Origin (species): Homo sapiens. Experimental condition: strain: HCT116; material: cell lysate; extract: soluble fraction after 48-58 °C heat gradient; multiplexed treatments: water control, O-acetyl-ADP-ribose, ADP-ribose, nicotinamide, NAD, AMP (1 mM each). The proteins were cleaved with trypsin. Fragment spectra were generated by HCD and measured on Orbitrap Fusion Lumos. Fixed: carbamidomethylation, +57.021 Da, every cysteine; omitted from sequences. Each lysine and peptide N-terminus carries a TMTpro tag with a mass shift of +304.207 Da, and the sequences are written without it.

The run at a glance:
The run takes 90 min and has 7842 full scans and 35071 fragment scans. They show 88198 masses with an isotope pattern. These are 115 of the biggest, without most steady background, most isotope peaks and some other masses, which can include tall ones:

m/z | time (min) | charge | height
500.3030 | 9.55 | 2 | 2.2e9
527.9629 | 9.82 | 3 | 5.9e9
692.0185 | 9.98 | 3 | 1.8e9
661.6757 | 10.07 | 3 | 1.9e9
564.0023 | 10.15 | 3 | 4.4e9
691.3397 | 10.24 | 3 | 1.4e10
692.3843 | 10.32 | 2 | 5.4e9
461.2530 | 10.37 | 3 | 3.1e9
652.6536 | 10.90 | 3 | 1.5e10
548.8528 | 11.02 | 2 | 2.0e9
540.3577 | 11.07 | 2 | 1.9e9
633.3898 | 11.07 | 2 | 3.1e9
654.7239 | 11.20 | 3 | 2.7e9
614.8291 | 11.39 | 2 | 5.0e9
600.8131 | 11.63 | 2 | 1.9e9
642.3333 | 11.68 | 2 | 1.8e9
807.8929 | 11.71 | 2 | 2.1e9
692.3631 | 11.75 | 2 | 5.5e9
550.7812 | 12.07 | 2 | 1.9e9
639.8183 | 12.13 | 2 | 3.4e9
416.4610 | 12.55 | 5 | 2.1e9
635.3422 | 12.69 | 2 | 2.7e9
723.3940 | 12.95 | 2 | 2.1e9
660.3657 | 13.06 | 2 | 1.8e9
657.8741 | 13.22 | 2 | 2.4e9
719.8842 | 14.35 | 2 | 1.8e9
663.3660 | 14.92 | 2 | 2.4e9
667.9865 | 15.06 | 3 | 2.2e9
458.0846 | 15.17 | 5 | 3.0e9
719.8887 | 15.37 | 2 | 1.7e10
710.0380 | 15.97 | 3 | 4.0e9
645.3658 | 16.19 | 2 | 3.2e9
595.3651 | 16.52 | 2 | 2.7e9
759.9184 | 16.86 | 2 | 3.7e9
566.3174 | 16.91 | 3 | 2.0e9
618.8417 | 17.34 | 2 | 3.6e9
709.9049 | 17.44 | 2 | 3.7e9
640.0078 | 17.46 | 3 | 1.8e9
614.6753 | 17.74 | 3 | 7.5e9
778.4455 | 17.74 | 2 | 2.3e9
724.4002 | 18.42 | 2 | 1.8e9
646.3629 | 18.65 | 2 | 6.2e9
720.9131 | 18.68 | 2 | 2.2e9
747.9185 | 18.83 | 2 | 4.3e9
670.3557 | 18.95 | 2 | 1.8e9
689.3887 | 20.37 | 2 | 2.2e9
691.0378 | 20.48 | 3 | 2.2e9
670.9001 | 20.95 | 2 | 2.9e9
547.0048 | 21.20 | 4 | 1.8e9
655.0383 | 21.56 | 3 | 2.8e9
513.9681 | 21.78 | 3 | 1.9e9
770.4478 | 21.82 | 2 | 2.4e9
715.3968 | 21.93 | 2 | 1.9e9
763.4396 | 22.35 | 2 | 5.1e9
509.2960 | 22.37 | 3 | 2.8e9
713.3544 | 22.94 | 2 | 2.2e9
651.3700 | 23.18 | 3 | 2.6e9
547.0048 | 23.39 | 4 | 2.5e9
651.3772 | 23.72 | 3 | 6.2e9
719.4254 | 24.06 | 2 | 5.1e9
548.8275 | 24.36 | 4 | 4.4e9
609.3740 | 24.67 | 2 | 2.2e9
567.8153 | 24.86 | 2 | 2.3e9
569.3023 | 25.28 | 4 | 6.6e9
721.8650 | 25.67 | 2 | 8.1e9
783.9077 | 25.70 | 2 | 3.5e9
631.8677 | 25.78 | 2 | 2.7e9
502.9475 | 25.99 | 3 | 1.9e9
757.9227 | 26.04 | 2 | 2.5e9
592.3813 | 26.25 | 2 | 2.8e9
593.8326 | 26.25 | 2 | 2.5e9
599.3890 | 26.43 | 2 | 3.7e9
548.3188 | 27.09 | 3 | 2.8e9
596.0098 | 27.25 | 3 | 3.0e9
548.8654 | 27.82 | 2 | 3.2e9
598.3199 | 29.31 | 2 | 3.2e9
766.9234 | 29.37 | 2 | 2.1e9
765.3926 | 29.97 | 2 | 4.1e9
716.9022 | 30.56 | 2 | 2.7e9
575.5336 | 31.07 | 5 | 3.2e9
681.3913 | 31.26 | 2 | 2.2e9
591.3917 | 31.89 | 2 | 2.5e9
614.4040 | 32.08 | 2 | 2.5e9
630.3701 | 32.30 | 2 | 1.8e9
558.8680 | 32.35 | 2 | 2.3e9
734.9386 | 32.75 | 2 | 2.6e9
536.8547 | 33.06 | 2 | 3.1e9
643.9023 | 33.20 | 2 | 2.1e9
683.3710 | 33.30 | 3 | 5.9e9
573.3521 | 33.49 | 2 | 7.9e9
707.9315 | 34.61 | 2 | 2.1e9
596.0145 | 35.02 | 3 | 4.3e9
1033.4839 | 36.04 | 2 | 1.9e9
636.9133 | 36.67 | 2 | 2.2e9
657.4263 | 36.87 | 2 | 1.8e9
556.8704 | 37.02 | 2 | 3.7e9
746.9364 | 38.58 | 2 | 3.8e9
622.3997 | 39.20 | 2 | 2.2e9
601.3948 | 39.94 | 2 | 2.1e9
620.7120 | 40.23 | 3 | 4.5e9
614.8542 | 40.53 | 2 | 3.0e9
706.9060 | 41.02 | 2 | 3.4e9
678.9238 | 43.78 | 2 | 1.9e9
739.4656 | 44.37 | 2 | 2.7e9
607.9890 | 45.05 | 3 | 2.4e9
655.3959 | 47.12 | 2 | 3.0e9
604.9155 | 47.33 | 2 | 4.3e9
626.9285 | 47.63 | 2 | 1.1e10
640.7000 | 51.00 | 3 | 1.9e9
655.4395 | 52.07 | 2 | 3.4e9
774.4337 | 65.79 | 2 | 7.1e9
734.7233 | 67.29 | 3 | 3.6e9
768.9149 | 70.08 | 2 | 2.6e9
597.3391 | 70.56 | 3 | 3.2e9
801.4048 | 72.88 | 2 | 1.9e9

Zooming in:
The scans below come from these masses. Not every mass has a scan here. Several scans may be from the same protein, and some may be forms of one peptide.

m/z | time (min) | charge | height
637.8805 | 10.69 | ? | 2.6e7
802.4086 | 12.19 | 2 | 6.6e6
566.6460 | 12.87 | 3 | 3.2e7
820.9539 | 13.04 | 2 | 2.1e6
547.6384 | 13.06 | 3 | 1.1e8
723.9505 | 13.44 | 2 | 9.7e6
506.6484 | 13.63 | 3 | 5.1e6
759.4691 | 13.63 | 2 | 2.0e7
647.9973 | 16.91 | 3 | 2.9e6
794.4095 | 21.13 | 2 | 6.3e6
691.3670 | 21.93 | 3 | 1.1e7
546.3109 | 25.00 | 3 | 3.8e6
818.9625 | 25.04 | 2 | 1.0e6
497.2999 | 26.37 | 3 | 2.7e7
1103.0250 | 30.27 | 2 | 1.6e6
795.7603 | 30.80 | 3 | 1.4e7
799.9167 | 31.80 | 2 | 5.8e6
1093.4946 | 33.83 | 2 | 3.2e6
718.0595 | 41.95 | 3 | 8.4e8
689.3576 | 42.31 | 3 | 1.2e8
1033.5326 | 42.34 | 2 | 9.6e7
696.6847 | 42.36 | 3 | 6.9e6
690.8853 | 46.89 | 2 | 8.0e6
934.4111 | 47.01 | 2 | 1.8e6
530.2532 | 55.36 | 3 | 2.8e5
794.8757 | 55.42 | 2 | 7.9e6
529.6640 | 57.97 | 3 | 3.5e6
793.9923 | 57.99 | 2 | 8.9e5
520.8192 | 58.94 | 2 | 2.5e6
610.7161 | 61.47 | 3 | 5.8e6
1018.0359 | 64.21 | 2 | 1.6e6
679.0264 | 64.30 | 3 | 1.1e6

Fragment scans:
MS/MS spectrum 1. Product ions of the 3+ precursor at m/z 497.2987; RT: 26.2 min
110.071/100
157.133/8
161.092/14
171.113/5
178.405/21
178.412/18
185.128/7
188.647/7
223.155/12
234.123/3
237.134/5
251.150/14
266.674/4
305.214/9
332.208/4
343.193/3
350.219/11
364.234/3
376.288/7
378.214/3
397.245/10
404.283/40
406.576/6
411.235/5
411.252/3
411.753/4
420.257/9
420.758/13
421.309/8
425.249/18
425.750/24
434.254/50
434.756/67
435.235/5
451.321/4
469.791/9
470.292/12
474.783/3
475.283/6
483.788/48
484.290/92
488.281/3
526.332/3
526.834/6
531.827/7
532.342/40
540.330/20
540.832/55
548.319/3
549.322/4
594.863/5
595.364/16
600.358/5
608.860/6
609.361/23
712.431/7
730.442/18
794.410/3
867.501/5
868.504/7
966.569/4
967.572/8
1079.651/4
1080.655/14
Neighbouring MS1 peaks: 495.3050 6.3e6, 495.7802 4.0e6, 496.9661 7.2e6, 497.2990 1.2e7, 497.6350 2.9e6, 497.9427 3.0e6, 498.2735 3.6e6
Peptide call: VQPTHVIHLAA
Confidence: 99%
Other candidates: none close
Ion assignments: 110.071 (imm. H); 157.133 (int LA-CO); 161.092 (y2); 185.128 (int LA); 223.155 (int IH-CO); 237.134 (int HV); 251.150 (int IH); 305.214 (cleaved tag); 350.219 (int HVI); 364.234 (int IHL); 376.288 (a1); 404.283 (b1); 411.235 (y4); 425.249 (b5-H2O++); 434.254 (b5++); 435.235 (int PTHV); 474.783 (b6-H2O++); 483.788 (b6++); 532.342 (b2); 540.330 (b7++); 548.319 (int PTHVI); 608.860 (b8++); 712.431 (b4-H2O); 730.442 (b4); 867.501 (b5); 966.569 (b6); 1079.651 (b7)

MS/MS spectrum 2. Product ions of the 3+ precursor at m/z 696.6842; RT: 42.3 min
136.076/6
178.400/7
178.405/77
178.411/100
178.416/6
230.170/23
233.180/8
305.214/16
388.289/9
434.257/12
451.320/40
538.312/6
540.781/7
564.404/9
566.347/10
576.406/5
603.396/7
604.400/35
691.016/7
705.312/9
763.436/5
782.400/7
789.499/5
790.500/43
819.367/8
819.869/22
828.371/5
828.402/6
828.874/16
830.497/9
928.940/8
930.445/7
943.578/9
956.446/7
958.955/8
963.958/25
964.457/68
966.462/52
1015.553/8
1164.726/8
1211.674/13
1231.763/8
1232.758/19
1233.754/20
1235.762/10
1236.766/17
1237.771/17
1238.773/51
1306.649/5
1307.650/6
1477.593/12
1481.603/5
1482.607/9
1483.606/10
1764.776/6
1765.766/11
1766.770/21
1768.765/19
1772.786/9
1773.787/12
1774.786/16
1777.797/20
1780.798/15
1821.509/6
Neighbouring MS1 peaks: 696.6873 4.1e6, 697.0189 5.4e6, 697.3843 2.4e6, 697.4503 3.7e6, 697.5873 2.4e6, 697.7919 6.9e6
Peptide call: ESFNPESYELDK + a sodium ion in place of a proton (+21.982 Da) (site open)
Confidence: 40%
Other candidates: none close
Ion assignments: 136.076 (imm. Y); 305.214 (cleaved tag); 434.257 (b1); 451.320 (y1); 540.781 (y6++); 566.347 (y2); 691.016 (p-NH3+++); 782.400 (b4); 1306.649 (y8); 1307.650 (y8 isotope)

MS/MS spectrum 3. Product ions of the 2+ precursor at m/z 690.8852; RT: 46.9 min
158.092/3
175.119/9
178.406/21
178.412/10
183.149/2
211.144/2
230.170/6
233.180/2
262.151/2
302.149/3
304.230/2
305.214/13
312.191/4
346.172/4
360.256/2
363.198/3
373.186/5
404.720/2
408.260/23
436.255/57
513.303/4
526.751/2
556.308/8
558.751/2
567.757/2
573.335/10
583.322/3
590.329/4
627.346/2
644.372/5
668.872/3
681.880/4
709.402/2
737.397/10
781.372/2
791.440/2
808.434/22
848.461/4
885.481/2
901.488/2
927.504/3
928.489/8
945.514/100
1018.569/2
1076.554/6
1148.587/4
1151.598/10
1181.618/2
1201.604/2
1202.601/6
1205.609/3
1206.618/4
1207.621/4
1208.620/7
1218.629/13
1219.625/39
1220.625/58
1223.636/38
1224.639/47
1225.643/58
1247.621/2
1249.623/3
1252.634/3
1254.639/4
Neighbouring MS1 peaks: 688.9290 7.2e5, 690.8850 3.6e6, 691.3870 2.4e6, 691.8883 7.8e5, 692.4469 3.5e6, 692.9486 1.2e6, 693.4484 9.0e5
Peptide call: MPGFAPLTSR
Confidence: 99%
Other candidates: none close
Ion assignments: 158.092 (y1-NH3); 175.119 (y1); 183.149 (int PL-CO); 211.144 (int PL); 262.151 (y2); 302.149 (int PGF); 305.214 (cleaved tag); 312.191 (int PLT); 346.172 (y3-NH3); 363.198 (y3); 373.186 (int PGFA); 408.260 (a1); 436.255 (b1); 556.308 (y5-NH3); 573.335 (y5); 583.322 (int PGFAPL); 590.329 (b3); 627.346 (y6-NH3); 644.372 (y6); 681.880 (p-H2O++); 709.402 (a4); 737.397 (b4); 791.440 (y7); 808.434 (b5); 848.461 (y8); 927.504 (y9-H2O); 928.489 (y9-NH3); 945.514 (y9); 1018.569 (b7)

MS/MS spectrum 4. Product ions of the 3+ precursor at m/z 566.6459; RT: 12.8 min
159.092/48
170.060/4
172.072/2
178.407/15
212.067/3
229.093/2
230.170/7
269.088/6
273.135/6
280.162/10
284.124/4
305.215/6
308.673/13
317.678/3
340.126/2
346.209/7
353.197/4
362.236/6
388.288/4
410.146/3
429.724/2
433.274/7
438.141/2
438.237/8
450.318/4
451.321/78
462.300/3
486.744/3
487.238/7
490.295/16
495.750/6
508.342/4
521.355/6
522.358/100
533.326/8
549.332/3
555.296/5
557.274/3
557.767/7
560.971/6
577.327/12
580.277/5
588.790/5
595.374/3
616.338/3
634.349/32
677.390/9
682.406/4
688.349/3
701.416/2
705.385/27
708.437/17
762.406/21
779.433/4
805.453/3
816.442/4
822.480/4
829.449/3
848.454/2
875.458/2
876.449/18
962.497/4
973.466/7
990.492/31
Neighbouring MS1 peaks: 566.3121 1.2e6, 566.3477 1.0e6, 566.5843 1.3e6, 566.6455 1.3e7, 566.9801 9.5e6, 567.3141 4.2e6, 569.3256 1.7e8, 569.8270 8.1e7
Peptide call: GQSGAGNNWAK
Confidence: 99%
Other candidates: none close
Ion assignments: 159.092 (imm. W); 172.072 (int GN); 229.093 (int NN); 305.215 (cleaved tag); 346.209 (y3-NH3++); 362.236 (b1); 451.321 (y1); 462.300 (a2); 490.295 (b2); 522.358 (y2); 549.332 (a3); 560.971 (p-NH3+++); 577.327 (b3); 616.338 (b4-H2O); 634.349 (b4); 677.390 (a5); 705.385 (b5); 708.437 (y3); 762.406 (b6); 805.453 (y4-NH3); 822.480 (y4); 848.454 (a7); 876.449 (b7); 962.497 (a8); 973.466 (b8-NH3); 990.492 (b8)

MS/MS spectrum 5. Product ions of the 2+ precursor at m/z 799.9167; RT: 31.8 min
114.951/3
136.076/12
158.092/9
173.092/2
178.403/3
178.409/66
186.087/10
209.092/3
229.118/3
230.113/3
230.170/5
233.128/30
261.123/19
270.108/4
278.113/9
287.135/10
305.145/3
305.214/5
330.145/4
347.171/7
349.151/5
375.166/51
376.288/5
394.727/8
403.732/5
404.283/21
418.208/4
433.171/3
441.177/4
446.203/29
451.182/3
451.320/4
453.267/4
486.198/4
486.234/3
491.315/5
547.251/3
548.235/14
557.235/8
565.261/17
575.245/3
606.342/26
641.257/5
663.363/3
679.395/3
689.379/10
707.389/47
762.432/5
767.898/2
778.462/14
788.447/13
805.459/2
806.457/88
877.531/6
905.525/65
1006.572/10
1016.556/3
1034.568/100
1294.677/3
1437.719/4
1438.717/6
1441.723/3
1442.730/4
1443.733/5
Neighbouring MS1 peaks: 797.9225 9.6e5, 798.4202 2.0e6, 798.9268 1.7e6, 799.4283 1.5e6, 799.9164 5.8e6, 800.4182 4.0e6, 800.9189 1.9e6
Peptide call: VSDTVVEPYNAT
Confidence: 99%
Other candidates: none close
Ion assignments: 136.076 (imm. Y); 158.092 (int NA-CO); 173.092 (y2-H2O); 186.087 (int NA); 229.118 (int VE); 233.128 (int PY-CO); 261.123 (int PY); 278.113 (int YN); 287.135 (y3-H2O); 305.145 (y3); 305.214 (cleaved tag); 349.151 (int YNA); 375.166 (int PYN); 376.288 (a1); 404.283 (b1); 446.203 (int PYNA); 451.182 (y4-NH3); 491.315 (b2); 547.251 (y5-H2O); 548.235 (y5-NH3); 565.261 (y5); 606.342 (b3); 679.395 (a4); 689.379 (b4-H2O); 707.389 (b4); 778.462 (a5); 788.447 (b5-H2O); 806.457 (b5); 877.531 (a6); 905.525 (b6); 1006.572 (a7); 1016.556 (b7-H2O); 1034.568 (b7); 1294.677 (b9)

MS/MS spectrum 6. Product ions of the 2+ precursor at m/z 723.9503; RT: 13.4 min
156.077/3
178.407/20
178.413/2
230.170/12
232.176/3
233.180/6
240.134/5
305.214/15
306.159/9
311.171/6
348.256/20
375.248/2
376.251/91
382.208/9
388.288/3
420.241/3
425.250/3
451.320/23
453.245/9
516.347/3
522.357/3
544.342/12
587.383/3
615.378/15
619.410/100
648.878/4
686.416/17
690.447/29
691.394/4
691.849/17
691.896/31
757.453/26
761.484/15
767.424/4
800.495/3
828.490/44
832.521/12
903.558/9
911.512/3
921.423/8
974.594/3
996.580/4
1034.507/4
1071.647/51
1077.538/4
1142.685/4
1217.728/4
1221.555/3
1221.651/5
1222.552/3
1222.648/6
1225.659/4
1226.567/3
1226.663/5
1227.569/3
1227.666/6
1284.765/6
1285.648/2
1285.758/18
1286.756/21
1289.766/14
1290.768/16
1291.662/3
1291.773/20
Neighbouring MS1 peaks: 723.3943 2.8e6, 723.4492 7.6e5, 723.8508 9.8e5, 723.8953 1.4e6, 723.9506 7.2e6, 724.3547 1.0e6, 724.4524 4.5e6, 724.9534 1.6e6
Peptide call: APAAAAAPAK
Confidence: 99%
Other candidates: none close
Ion assignments: 240.134 (int PAA); 305.214 (cleaved tag); 311.171 (int PAAA); 348.256 (a1); 376.251 (b1); 382.208 (int PAAAA); 451.320 (y1); 453.245 (int PAAAAA); 516.347 (a3); 522.357 (y2); 544.342 (b3); 587.383 (a4); 615.378 (b4); 619.410 (y3); 686.416 (b5); 690.447 (y4); 757.453 (b6); 761.484 (y5); 800.495 (a7); 828.490 (b7); 832.521 (y6); 903.558 (y7); 974.594 (y8); 996.580 (b9); 1071.647 (y9)

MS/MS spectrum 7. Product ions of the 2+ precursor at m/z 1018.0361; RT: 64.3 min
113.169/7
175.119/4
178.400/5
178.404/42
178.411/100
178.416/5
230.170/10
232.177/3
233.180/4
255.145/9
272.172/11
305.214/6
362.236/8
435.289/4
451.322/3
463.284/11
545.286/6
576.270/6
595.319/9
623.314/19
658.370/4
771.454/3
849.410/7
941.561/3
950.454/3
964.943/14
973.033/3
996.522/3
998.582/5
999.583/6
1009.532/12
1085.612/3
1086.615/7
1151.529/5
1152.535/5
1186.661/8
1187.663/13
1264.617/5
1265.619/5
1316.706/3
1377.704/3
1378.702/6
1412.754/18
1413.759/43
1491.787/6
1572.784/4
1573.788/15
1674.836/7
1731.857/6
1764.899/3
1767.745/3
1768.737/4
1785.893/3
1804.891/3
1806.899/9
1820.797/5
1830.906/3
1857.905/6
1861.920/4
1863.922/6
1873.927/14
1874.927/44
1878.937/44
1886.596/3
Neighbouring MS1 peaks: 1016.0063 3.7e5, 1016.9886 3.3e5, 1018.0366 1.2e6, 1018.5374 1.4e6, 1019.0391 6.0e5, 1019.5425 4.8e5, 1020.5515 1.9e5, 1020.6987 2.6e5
Peptide call: GTCPETSGGLLICLPR
Confidence: 99%
Other candidates: none close
Ion assignments: 175.119 (y1); 255.145 (y2-NH3); 272.172 (y2); 305.214 (cleaved tag); 362.236 (b1); 435.289 (a2); 463.284 (b2); 545.286 (y4); 595.319 (a3); 623.314 (b3); 658.370 (y5); 771.454 (y6); 849.410 (b5); 941.561 (y8); 950.454 (b6); 998.582 (y9); 999.583 (y9 isotope); 1085.612 (y10); 1151.529 (b9); 1152.535 (b9 isotope); 1186.661 (y11); 1264.617 (b10); 1265.619 (b10 isotope); 1377.704 (b11); 1412.754 (y13); 1572.784 (y14)

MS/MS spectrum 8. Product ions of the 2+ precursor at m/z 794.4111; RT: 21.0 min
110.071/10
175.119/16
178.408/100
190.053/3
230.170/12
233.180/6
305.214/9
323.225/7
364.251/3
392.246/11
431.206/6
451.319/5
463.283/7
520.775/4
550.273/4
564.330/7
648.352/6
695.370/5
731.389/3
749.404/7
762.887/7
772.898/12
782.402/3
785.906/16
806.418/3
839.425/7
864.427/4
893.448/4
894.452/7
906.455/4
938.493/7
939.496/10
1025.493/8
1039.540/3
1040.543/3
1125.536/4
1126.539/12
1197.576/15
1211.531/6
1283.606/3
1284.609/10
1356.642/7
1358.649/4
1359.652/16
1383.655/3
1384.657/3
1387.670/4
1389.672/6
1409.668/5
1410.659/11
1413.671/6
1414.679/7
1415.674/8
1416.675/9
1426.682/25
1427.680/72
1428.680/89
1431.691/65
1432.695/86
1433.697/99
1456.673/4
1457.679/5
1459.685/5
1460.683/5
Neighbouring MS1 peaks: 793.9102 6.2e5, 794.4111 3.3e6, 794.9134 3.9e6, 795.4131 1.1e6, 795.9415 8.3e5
Peptide call: SATMSGVTTCLR
Confidence: 90%
Other candidates: none close
Ion assignments: 175.119 (y1); 305.214 (cleaved tag); 364.251 (a1); 392.246 (b1); 431.206 (y3-NH3); 463.283 (b2); 564.330 (b3); 695.370 (b4); 731.389 (y6-H2O); 782.402 (b5); 806.418 (y7); 839.425 (b6); 893.448 (y8); 938.493 (b7); 1039.540 (b8); 1040.543 (b8 isotope); 1125.536 (y10)

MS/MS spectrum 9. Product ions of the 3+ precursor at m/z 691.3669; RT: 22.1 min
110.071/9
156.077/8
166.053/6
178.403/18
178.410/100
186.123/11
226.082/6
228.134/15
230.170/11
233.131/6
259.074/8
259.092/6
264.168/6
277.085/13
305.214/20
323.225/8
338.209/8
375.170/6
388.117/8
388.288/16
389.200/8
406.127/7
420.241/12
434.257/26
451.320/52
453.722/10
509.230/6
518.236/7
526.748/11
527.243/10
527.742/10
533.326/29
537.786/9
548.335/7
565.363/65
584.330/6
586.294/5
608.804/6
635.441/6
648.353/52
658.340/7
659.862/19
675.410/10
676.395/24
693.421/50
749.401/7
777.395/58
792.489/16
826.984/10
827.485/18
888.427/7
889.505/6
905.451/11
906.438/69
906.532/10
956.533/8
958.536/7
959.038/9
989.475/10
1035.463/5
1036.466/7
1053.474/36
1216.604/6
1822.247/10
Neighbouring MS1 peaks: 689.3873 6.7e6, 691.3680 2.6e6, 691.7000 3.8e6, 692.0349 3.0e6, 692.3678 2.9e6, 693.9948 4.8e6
Peptide call: EVDEQ[Deamidated]M[Oxidation]LNVQNK
Confidence: 99%
Other candidates: none close
Ion assignments: 228.134 (int LN); 259.092 (int EQ[Deamidated]); 277.085 (int Q[Deamidated]M[Oxidation]); 305.214 (cleaved tag); 375.170 (int M[Oxidation]LN); 388.117 (int EQ[Deamidated]M[Oxidation]-H2O); 406.127 (int EQ[Deamidated]M[Oxidation]); 434.257 (b1); 451.320 (y1); 533.326 (b2); 548.335 (y2-NH3); 565.363 (y2); 648.353 (b3); 675.410 (y3-H2O); 676.395 (y3-NH3); 693.421 (y3); 749.401 (a4); 777.395 (b4); 792.489 (y4); 888.427 (b5-H2O); 889.505 (y5-NH3); 906.438 (b5); 906.532 (y5); 989.475 (b6-CH4SO); 1035.463 (b6-H2O); 1036.466 (b6-H2O isotope); 1053.474 (b6); 1216.604 (b8-CH4SO)

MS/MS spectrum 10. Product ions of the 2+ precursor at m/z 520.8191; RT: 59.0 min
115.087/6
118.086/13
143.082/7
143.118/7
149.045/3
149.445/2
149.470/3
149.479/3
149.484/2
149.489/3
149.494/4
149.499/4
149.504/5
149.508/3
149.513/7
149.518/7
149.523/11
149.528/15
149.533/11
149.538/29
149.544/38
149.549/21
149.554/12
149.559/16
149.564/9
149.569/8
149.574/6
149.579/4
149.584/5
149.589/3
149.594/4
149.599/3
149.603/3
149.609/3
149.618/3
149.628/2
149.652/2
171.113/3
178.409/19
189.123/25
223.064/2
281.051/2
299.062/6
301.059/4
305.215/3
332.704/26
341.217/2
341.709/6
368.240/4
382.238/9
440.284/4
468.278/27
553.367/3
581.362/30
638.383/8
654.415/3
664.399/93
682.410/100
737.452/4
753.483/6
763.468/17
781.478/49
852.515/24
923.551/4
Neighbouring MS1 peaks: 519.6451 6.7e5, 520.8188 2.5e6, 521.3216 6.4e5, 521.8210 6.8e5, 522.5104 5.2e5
Peptide call: YLTVAAV
Confidence: 99%
Other candidates: none close
Ion assignments: 115.087 (int AA-CO); 118.086 (y1); 143.082 (int AA); 171.113 (y2-H2O); 189.123 (y2); 305.215 (cleaved tag); 341.217 (y4-H2O); 440.284 (a1); 468.278 (b1); 553.367 (a2); 581.362 (b2); 654.415 (a3); 664.399 (b3-H2O); 682.410 (b3); 753.483 (a4); 763.468 (b4-H2O); 781.478 (b4); 852.515 (b5); 923.551 (b6)

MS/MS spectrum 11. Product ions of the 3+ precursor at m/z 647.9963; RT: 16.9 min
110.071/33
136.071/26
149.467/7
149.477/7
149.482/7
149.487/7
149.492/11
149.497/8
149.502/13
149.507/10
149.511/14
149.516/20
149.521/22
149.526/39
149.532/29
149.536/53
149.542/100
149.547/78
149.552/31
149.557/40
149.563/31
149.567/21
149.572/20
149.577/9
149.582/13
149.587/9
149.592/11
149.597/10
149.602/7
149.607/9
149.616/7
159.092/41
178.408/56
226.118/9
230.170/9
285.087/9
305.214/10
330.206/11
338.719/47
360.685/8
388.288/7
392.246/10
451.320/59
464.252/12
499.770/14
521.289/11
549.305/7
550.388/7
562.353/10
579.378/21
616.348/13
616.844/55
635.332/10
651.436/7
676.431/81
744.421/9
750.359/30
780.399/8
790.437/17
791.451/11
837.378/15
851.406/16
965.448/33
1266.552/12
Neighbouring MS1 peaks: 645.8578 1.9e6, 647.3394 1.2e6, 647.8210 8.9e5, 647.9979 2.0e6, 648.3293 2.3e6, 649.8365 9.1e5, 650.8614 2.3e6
Peptide call: SENDTNWDPQK
Confidence: 99%
Other candidates: none close
Ion assignments: 159.092 (imm. W); 305.214 (cleaved tag); 330.206 (y3-NH3++); 338.719 (y3++); 392.246 (b1); 451.320 (y1); 521.289 (b2); 562.353 (y2-NH3); 579.378 (y2); 635.332 (b3); 676.431 (y3); 750.359 (b4); 791.451 (y4); 851.406 (b5); 965.448 (b6); 1266.552 (b8)

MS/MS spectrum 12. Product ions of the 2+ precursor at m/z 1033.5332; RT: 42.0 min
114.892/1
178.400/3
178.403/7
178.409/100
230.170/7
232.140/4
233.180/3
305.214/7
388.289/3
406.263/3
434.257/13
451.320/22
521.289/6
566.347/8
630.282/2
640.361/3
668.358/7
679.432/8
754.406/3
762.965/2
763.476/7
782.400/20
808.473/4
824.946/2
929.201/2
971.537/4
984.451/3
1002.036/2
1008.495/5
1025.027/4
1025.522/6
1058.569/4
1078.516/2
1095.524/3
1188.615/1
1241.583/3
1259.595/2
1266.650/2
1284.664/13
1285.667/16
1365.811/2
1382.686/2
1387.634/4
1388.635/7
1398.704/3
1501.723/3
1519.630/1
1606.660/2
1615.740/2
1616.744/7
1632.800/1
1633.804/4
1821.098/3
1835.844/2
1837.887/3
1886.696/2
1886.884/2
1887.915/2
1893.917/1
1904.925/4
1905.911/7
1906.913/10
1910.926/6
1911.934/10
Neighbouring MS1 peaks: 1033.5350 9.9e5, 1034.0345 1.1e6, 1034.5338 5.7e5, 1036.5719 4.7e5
Peptide call: ESFNPESYELDK
Confidence: 99%
Other candidates: none close
Ion assignments: 305.214 (cleaved tag); 406.263 (a1); 434.257 (b1); 451.320 (y1); 521.289 (b2); 566.347 (y2); 640.361 (a3); 668.358 (b3); 679.432 (y3); 754.406 (a4); 782.400 (b4); 808.473 (y4); 971.537 (y5); 1008.495 (b6); 1025.027 (p-NH3++); 1025.522 (p-NH3++ isotope); 1058.569 (y6); 1095.524 (b7); 1266.650 (y8-H2O); 1284.664 (y8); 1285.667 (y8 isotope); 1387.634 (b9); 1398.704 (y9); 1615.740 (b11); 1632.800 (y11)

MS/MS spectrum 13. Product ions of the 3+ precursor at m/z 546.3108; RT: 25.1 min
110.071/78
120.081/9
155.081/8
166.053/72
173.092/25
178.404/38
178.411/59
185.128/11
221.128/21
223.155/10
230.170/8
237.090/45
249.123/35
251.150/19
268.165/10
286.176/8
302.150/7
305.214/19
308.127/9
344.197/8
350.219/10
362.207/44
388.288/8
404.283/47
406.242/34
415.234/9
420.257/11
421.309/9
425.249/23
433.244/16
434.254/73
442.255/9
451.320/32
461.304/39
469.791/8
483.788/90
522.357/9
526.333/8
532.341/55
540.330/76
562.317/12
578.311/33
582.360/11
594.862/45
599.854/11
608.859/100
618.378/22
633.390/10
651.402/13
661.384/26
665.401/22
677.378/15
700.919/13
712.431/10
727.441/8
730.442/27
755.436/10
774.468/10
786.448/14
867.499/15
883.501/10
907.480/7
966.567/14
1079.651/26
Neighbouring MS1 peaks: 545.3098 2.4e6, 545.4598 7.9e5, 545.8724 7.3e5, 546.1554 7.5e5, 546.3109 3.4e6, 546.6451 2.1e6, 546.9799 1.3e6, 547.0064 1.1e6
Compared with scan 1, the neutral mass is about 147.04 Da heavier. Recurring here: that scan's b4, b5, b5++, b6, b6++, b7, b7++ and b8++. Shifted by that mass: that scan's y2 to 308.127 (y3 here).
Peptide call: VQPTHVIHLAAM[Oxidation]
Confidence: 99%
Other candidates: none close
Ion assignments: 110.071 (imm. H); 166.053 (y1); 173.092 (y2-CH4SO); 185.128 (int LA); 223.155 (int IH-CO); 237.090 (y2); 251.150 (int IH); 305.214 (cleaved tag); 308.127 (y3); 350.219 (int HVI); 404.283 (b1); 425.249 (b5-H2O++); 434.254 (b5++); 483.788 (b6++); 532.341 (b2); 540.330 (b7++); 599.854 (b8-H2O++); 608.859 (b8++); 665.401 (b9++); 700.919 (b10++); 712.431 (b4-H2O); 730.442 (b4); 867.499 (b5); 907.480 (y8); 966.567 (b6); 1079.651 (b7)

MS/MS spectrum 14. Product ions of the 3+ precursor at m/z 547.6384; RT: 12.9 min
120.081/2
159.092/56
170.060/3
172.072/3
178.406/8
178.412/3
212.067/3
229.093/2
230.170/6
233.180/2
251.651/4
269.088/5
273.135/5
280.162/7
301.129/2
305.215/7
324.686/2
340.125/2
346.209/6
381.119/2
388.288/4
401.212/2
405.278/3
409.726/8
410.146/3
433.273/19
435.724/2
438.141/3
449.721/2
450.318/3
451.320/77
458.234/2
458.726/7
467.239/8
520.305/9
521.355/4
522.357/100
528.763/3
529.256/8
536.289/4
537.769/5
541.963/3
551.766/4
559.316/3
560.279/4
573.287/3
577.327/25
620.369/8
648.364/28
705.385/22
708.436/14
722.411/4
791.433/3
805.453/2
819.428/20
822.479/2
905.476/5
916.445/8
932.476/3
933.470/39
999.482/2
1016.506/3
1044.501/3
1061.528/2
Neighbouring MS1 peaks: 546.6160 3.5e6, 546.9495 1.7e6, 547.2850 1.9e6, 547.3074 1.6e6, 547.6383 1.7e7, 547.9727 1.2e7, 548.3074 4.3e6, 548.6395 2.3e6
Relative to scan 4, this peptide measures about 57.02 Da lighter. Shared peaks include that scan's y1, y2, y3 and y4. Moved by the same mass: that scan's b2 to 433.273 (b1 here), b3 to 520.305 (b2 here), b4 to 577.327 (b3 here), b5 to 648.364 (b4 here), b6 to 705.385 (b5 here).
Peptide call: QSGAGNNWAK
Confidence: 99%
Other candidates: none close
Ion assignments: 159.092 (imm. W); 172.072 (int GN); 229.093 (int NN); 273.135 (int NW-CO); 301.129 (int NW); 305.215 (cleaved tag); 346.209 (y3-NH3++); 405.278 (a1); 433.273 (b1); 451.320 (y1); 520.305 (b2); 522.357 (y2); 541.963 (p-NH3+++); 559.316 (b3-H2O); 577.327 (b3); 620.369 (a4); 648.364 (b4); 705.385 (b5); 708.436 (y3); 791.433 (a6); 805.453 (y4-NH3); 819.428 (b6); 822.479 (y4); 905.476 (a7); 916.445 (b7-NH3); 933.470 (b7)

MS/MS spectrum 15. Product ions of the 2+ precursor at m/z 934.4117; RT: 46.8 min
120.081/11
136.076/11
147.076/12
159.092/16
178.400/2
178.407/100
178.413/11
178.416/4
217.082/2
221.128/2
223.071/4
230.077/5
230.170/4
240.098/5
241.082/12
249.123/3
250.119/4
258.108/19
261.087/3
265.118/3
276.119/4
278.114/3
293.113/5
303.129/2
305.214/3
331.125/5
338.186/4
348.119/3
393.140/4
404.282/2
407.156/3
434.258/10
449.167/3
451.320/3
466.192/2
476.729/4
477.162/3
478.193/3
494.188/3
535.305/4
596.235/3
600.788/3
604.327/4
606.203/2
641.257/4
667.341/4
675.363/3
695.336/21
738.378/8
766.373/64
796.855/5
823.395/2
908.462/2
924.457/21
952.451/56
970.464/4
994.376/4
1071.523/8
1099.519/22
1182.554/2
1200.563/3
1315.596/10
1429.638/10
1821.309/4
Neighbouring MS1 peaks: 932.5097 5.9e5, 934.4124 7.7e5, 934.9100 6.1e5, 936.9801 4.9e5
Peptide call: ETCAWFTDNYEQ
Confidence: 99%
Other candidates: none close
Ion assignments: 120.081 (imm. F); 136.076 (imm. Y); 147.076 (y1); 159.092 (imm. W); 217.082 (int TD); 221.128 (int FT-CO); 230.077 (int DN); 249.123 (int FT); 250.119 (int NY-CO); 258.108 (y2-H2O); 265.118 (int YE-CO); 276.119 (y2); 278.114 (int NY); 293.113 (int YE); 305.214 (cleaved tag); 331.125 (int TDN); 393.140 (int DNY); 407.156 (int NYE); 434.258 (b1); 478.193 (int FTDN); 494.188 (int TDNY); 535.305 (b2); 667.341 (a3); 695.336 (b3); 738.378 (a4); 766.373 (b4); 924.457 (a5); 952.451 (b5); 1071.523 (a6); 1099.519 (b6); 1182.554 (b7-H2O); 1200.563 (b7); 1315.596 (b8); 1429.638 (b9)

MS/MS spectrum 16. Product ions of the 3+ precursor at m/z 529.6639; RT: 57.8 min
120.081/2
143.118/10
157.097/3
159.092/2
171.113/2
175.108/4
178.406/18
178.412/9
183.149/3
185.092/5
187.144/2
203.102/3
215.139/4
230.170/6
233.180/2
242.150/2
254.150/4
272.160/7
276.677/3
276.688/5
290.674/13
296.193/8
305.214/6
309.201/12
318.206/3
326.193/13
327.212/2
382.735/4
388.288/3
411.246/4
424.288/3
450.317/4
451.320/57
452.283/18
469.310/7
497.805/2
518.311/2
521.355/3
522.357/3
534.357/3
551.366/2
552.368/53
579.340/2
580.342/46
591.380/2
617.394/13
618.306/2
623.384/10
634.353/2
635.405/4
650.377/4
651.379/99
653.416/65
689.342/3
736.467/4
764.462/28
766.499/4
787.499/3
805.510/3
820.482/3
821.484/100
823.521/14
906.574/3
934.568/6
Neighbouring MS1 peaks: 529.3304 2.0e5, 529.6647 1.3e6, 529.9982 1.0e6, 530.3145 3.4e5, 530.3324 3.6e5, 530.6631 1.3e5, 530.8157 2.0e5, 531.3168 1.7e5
Peptide call: FQALGITTK
Confidence: 99%
Other candidates: none close
Ion assignments: 120.081 (imm. F); 143.118 (int LG-CO); 171.113 (int LG); 175.108 (int TT-CO); 185.092 (int TT-H2O); 187.144 (int IT-CO); 203.102 (int TT); 215.139 (int IT); 242.150 (int ALG); 254.150 (int GIT-H2O); 272.160 (int GIT); 276.688 (y2++); 305.214 (cleaved tag); 318.206 (y3-H2O++); 327.212 (y3++); 424.288 (a1); 451.320 (y1); 452.283 (b1); 534.357 (y2-H2O); 552.368 (y2); 580.342 (b2); 623.384 (a3); 634.353 (b3-NH3); 635.405 (y3-H2O); 651.379 (b3); 653.416 (y3); 736.467 (a4); 764.462 (b4); 766.499 (y4); 805.510 (y5-H2O); 821.484 (b5); 823.521 (y5); 906.574 (a6); 934.568 (b6)

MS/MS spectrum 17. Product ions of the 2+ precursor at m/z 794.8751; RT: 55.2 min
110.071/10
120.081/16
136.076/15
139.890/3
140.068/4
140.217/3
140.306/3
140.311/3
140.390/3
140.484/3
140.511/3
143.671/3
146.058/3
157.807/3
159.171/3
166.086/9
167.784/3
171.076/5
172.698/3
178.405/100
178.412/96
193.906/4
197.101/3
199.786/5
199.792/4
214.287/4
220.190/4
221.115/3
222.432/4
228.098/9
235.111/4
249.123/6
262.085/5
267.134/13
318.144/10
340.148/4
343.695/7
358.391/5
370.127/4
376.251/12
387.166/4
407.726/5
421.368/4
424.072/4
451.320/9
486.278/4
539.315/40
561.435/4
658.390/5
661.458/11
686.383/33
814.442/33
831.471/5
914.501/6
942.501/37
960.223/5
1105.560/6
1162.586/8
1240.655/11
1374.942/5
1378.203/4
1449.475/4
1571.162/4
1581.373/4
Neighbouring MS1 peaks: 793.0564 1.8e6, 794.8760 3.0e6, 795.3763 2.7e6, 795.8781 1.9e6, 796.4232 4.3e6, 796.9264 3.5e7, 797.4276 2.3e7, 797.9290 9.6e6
Peptide call: AYFQQYGCTF
Confidence: 99%
Other candidates: none close
Ion assignments: 120.081 (imm. F); 136.076 (imm. Y); 166.086 (y1); 249.123 (y2-H2O); 267.134 (y2); 376.251 (b1); 539.315 (b2); 658.390 (a3); 686.383 (b3); 814.442 (b4); 914.501 (a5); 942.501 (b5); 1105.560 (b6); 1162.586 (b7)

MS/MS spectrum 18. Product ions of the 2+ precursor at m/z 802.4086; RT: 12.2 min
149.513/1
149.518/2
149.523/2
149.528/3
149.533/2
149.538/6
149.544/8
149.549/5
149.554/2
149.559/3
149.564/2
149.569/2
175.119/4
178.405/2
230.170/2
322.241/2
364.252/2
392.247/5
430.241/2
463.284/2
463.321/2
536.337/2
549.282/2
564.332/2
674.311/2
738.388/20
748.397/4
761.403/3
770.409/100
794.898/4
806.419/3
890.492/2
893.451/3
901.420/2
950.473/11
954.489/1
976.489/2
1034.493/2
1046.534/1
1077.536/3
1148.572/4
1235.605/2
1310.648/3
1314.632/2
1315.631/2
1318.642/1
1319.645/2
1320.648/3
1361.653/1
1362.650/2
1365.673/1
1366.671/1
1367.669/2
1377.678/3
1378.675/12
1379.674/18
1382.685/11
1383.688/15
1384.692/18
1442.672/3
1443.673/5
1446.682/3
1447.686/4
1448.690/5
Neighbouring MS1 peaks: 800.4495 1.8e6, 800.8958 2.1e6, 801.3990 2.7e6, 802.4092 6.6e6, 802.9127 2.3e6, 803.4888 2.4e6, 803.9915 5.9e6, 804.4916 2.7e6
Against scan 8, this peptide measures about 15.99 Da heavier. Shared peaks include that scan's b1, b2, b3, y1, y7 and y8. Moved by the same mass: scan 8's b7 to 954.489.
Peptide call: SATM[Oxidation]SGVTTCLR
Confidence: 90%
Other candidates: none close
Ion assignments: 175.119 (y1); 364.252 (a1); 392.247 (b1); 463.284 (b2); 536.337 (a3); 549.282 (y4); 564.332 (b3); 770.409 (p-CH4SO++); 806.419 (y7); 890.492 (b7-CH4SO); 893.451 (y8); 954.489 (b7); 976.489 (y9-CH4SO); 1077.536 (y10-CH4SO); 1148.572 (y11-CH4SO)

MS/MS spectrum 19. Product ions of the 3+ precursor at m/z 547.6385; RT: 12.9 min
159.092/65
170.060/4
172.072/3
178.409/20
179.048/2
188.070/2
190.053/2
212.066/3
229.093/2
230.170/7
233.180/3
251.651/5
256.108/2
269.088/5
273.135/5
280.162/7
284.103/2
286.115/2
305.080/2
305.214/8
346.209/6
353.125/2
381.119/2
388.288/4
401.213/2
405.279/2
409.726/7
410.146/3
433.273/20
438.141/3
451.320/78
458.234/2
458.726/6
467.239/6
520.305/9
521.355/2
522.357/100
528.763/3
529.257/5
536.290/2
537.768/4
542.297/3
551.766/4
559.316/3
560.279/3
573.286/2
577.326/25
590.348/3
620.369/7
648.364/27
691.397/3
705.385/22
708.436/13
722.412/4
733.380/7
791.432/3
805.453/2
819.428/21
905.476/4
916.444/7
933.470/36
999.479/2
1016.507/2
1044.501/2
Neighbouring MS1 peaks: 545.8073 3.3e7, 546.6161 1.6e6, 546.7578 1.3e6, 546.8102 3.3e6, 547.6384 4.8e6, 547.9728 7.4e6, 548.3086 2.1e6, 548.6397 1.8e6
Same precursor as scan 14 and at about the same time. Shared peaks include scan 14's b3, b4, b5, b6, b7, y1, y2 and y3.
Peptide call: QSGAGNNWAK
Confidence: 99%
Other candidates: none close
Ion assignments: 159.092 (imm. W); 172.072 (int GN); 229.093 (int NN); 286.115 (int GNN); 305.214 (cleaved tag); 346.209 (y3-NH3++); 405.279 (a1); 433.273 (b1); 451.320 (y1); 520.305 (b2); 522.357 (y2); 559.316 (b3-H2O); 577.326 (b3); 620.369 (a4); 648.364 (b4); 705.385 (b5); 708.436 (y3); 791.432 (a6); 805.453 (y4-NH3); 819.428 (b6); 905.476 (a7); 916.444 (b7-NH3); 933.470 (b7)

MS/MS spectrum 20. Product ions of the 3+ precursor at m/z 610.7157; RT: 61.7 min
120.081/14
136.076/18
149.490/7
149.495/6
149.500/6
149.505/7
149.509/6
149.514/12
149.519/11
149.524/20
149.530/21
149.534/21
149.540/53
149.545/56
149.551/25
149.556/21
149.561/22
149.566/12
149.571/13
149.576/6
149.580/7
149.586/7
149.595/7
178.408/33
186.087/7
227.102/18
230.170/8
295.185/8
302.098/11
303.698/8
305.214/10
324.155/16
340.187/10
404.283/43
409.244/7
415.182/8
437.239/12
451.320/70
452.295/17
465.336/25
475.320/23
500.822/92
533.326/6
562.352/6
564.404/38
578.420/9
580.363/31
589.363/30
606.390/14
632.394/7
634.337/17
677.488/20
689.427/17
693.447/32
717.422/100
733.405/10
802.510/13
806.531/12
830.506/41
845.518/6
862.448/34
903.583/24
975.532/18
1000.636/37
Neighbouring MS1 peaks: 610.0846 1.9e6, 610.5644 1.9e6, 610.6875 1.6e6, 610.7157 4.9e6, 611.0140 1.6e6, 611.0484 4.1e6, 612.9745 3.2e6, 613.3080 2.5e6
Peptide call: VANQIPPEILK
Confidence: 99%
Other candidates: none close
Ion assignments: 186.087 (int AN); 227.102 (int PE); 305.214 (cleaved tag); 324.155 (int PPE); 340.187 (int PEI); 404.283 (b1); 437.239 (int IPPE); 451.320 (y1); 452.295 (y5++); 475.320 (b2); 500.822 (y6++); 564.404 (y2); 589.363 (b3); 677.488 (y3); 689.427 (a4); 717.422 (b4); 802.510 (a5); 806.531 (y4); 830.506 (b5); 903.583 (y5); 1000.636 (y6)

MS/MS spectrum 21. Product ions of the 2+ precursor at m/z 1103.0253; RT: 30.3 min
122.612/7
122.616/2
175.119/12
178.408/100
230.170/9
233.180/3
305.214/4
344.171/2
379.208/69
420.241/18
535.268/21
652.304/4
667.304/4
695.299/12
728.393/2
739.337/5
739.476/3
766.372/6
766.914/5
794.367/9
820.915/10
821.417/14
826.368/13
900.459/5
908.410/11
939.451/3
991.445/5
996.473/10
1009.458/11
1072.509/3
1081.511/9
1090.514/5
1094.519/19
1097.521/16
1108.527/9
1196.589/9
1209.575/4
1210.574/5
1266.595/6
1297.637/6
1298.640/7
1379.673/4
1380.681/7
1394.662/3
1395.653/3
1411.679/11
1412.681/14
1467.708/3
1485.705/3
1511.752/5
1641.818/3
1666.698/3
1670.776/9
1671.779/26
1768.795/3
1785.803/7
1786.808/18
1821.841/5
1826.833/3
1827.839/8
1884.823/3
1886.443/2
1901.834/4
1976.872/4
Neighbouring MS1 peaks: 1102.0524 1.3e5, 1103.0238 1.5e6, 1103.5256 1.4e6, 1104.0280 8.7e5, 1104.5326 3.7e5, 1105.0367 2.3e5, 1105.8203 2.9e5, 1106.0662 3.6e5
Peptide call: DDCVNTVTGISSGTDGFR
Confidence: 99%
Other candidates: none close
Ion assignments: 175.119 (y1); 305.214 (cleaved tag); 379.208 (y3); 420.241 (b1); 535.268 (b2); 652.304 (y6); 667.304 (a3); 695.299 (b3); 739.337 (y7); 766.372 (a4); 794.367 (b4); 826.368 (y8); 908.410 (b5); 939.451 (y9); 991.445 (b6-H2O); 996.473 (y10); 1009.458 (b6); 1090.514 (b7-H2O); 1094.519 (p-NH3++); 1097.521 (y11); 1108.527 (b7); 1196.589 (y12); 1209.575 (b8); 1210.574 (b8 isotope); 1266.595 (b9); 1297.637 (y13); 1298.640 (y13 isotope); 1379.673 (b10); 1394.662 (y14-NH3); 1411.679 (y14); 1412.681 (y14 isotope); 1670.776 (y16); 1785.803 (y17); 1826.833 (b15)

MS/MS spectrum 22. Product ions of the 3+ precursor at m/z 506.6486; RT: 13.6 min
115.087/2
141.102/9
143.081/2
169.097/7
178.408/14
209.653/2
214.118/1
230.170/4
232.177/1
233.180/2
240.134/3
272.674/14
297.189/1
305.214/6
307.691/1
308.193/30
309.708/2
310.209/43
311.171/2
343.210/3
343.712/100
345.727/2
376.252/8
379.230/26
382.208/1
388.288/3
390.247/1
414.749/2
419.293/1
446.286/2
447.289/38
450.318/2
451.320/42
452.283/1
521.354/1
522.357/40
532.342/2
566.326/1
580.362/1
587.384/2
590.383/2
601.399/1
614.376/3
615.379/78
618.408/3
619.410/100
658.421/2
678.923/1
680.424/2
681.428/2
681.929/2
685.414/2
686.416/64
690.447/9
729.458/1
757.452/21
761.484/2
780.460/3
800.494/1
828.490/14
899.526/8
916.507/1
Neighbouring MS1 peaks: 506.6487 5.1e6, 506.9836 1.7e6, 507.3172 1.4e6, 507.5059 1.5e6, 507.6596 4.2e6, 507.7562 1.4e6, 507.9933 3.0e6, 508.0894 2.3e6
Compared with scan 6, this peptide measures about 71.04 Da heavier. Recurring here: that scan's b1, y1, y2, y3, y4 and y5. Shifted by that mass: scan 6's b3 to 615.379 (b4 here), b4 to 686.416 (b5 here), b5 to 757.452 (b6 here), b6 to 828.490 (b7 here), b7 to 899.526 (b8 here).
Peptide call: AAPAAAAAPAK
Confidence: 99%
Other candidates: none close
Ion assignments: 115.087 (int AA-CO); 141.102 (int AP-CO); 143.081 (int AA); 169.097 (int AP); 214.118 (int AAA); 240.134 (int APA); 305.214 (cleaved tag); 310.209 (y3++); 311.171 (int APAA); 345.727 (y4++); 376.252 (b1); 382.208 (int PAAAA); 419.293 (a2); 447.289 (b2); 451.320 (y1); 452.283 (y7++); 522.357 (y2); 587.384 (a4); 601.399 (y3-H2O); 615.379 (b4); 619.410 (y3); 658.421 (a5); 686.416 (b5); 690.447 (y4); 729.458 (a6); 757.452 (b6); 761.484 (y5); 800.494 (a7); 828.490 (b7); 899.526 (b8)

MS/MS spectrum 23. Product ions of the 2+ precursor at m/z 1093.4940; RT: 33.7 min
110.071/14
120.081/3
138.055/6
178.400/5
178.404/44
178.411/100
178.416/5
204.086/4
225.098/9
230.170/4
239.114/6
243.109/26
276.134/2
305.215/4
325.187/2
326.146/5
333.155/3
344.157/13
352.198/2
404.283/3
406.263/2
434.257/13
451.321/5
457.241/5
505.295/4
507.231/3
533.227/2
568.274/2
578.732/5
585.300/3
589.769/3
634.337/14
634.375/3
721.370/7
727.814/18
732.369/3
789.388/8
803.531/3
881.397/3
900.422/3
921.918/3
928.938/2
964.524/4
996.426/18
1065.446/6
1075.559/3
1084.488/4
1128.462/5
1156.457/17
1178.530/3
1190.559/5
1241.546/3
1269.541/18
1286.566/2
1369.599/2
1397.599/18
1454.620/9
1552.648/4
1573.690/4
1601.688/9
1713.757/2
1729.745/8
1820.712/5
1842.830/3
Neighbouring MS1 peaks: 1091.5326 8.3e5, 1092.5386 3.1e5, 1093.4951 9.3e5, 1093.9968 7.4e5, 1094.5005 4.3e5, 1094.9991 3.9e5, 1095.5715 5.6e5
Peptide call: EAESCDCLQGFQLTHS
Confidence: 99%
Other candidates: none close
Ion assignments: 110.071 (imm. H); 120.081 (imm. F); 225.098 (y2-H2O); 239.114 (int TH); 243.109 (y2); 276.134 (int FQ); 305.215 (cleaved tag); 326.146 (y3-H2O); 333.155 (int QGF); 344.157 (y3); 352.198 (int LTH); 406.263 (a1); 434.257 (b1); 457.241 (y4); 505.295 (b2); 568.274 (y5-NH3); 585.300 (y5); 634.337 (b3); 721.370 (b4); 732.369 (y6); 789.388 (y7); 881.397 (b5); 900.422 (y8-NH3); 996.426 (b6); 1084.488 (p-H2O++); 1128.462 (a7); 1156.457 (b7); 1190.559 (y10); 1241.546 (a8); 1269.541 (b8); 1369.599 (a9); 1397.599 (b9); 1454.620 (b10); 1552.648 (y13); 1573.690 (a11); 1601.688 (b11); 1729.745 (b12); 1842.830 (b13)

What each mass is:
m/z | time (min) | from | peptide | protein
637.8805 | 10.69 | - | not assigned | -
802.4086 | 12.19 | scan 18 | SATM[Oxidation]SGVTTCLR | TUBB4B (or a close relative)
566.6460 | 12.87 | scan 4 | GQSGAGNNWAK | TUBB4B (or a close relative)
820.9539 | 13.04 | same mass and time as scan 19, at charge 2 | QSGAGNNWAK | TUBB4B (or a close relative)
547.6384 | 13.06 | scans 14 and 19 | QSGAGNNWAK | TUBB4B (or a close relative)
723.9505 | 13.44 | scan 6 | APAAAAAPAK | RPLP0 (or a close relative)
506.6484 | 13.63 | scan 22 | AAPAAAAAPAK | RPLP0 (or a close relative)
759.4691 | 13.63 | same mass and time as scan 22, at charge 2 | AAPAAAAAPAK | RPLP0 (or a close relative)
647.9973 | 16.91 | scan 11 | SENDTNWDPQK | ZNF644
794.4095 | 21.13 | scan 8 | SATMSGVTTCLR | TUBB4B (or a close relative)
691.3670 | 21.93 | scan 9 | EVDEQ[Deamidated]M[Oxidation]LNVQNK | TUBB4B (or a close relative)
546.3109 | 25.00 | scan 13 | VQPTHVIHLAAM[Oxidation] | GFUS
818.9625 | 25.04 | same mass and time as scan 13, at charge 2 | VQPTHVIHLAAM[Oxidation] | GFUS
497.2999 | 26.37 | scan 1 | VQPTHVIHLAA | GFUS
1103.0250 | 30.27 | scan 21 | DDCVNTVTGISSGTDGFR | ZNF644
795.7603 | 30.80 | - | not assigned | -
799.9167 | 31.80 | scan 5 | VSDTVVEPYNAT | TUBB4B (or a close relative)
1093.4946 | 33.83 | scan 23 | EAESCDCLQGFQLTHS | TUBB4B (or a close relative)
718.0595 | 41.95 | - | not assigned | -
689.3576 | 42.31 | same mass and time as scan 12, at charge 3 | ESFNPESYELDK | SEPHS1
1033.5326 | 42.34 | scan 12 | ESFNPESYELDK | SEPHS1
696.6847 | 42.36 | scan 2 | ESFNPESYELDK, carrying a sodium ion in place of a proton (+21.982 Da) at an undetermined site (only a guess) | SEPHS1, if the peptide is right
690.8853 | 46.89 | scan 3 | MPGFAPLTSR | TUBB4B (or a close relative)
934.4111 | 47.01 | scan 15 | ETCAWFTDNYEQ | GFUS
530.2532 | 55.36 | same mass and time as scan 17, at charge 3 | AYFQQYGCTF | GFUS
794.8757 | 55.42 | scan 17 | AYFQQYGCTF | GFUS
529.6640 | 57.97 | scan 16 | FQALGITTK | RPLP0 (or a close relative)
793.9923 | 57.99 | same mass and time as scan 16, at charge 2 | FQALGITTK | RPLP0 (or a close relative)
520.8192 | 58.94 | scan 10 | YLTVAAV | TUBB4B (or a close relative)
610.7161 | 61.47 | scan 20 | VANQIPPEILK | DPH1
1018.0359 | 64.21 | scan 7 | GTCPETSGGLLICLPR | SEPHS1
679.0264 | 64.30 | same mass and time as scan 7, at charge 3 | GTCPETSGGLLICLPR | SEPHS1

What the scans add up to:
- Scans 1, 13, 15 and 17: 4 peptides of GDP-L-fucose synthase (GFUS, Q13630). These scans cover residues 61-72, 156-165 and 307-318 of its 321 residues.
- Scans 3, 4, 5, 8, 9, 10, 14, 18, 19 and 23: 8 peptides of Tubulin beta-4B chain (TUBB4B, P68371). These scans cover residues 93-103, 123-138, 175-186, 230-241, 267-276, 310-316 and 325-336 of its 445 residues. Each could also come from a close relative.
- Scans 6, 16 and 22: 3 peptides of Large ribosomal subunit protein uL10 (RPLP0, P05388). These scans cover residues 138-146 and 287-297 of its 317 residues. Each could also come from a close relative.
- Scans 7 and 12: 2 peptides of Selenide, water dikinase 1 (SEPHS1, P49903). These scans cover residues 5-16 and 315-330 of its 392 residues. Scan 2 may belong here too.
- Scans 11 and 21: 2 peptides of Zinc finger protein 644 (ZNF644, Q9H582). These scans cover residues 235-263 of its 1327 residues.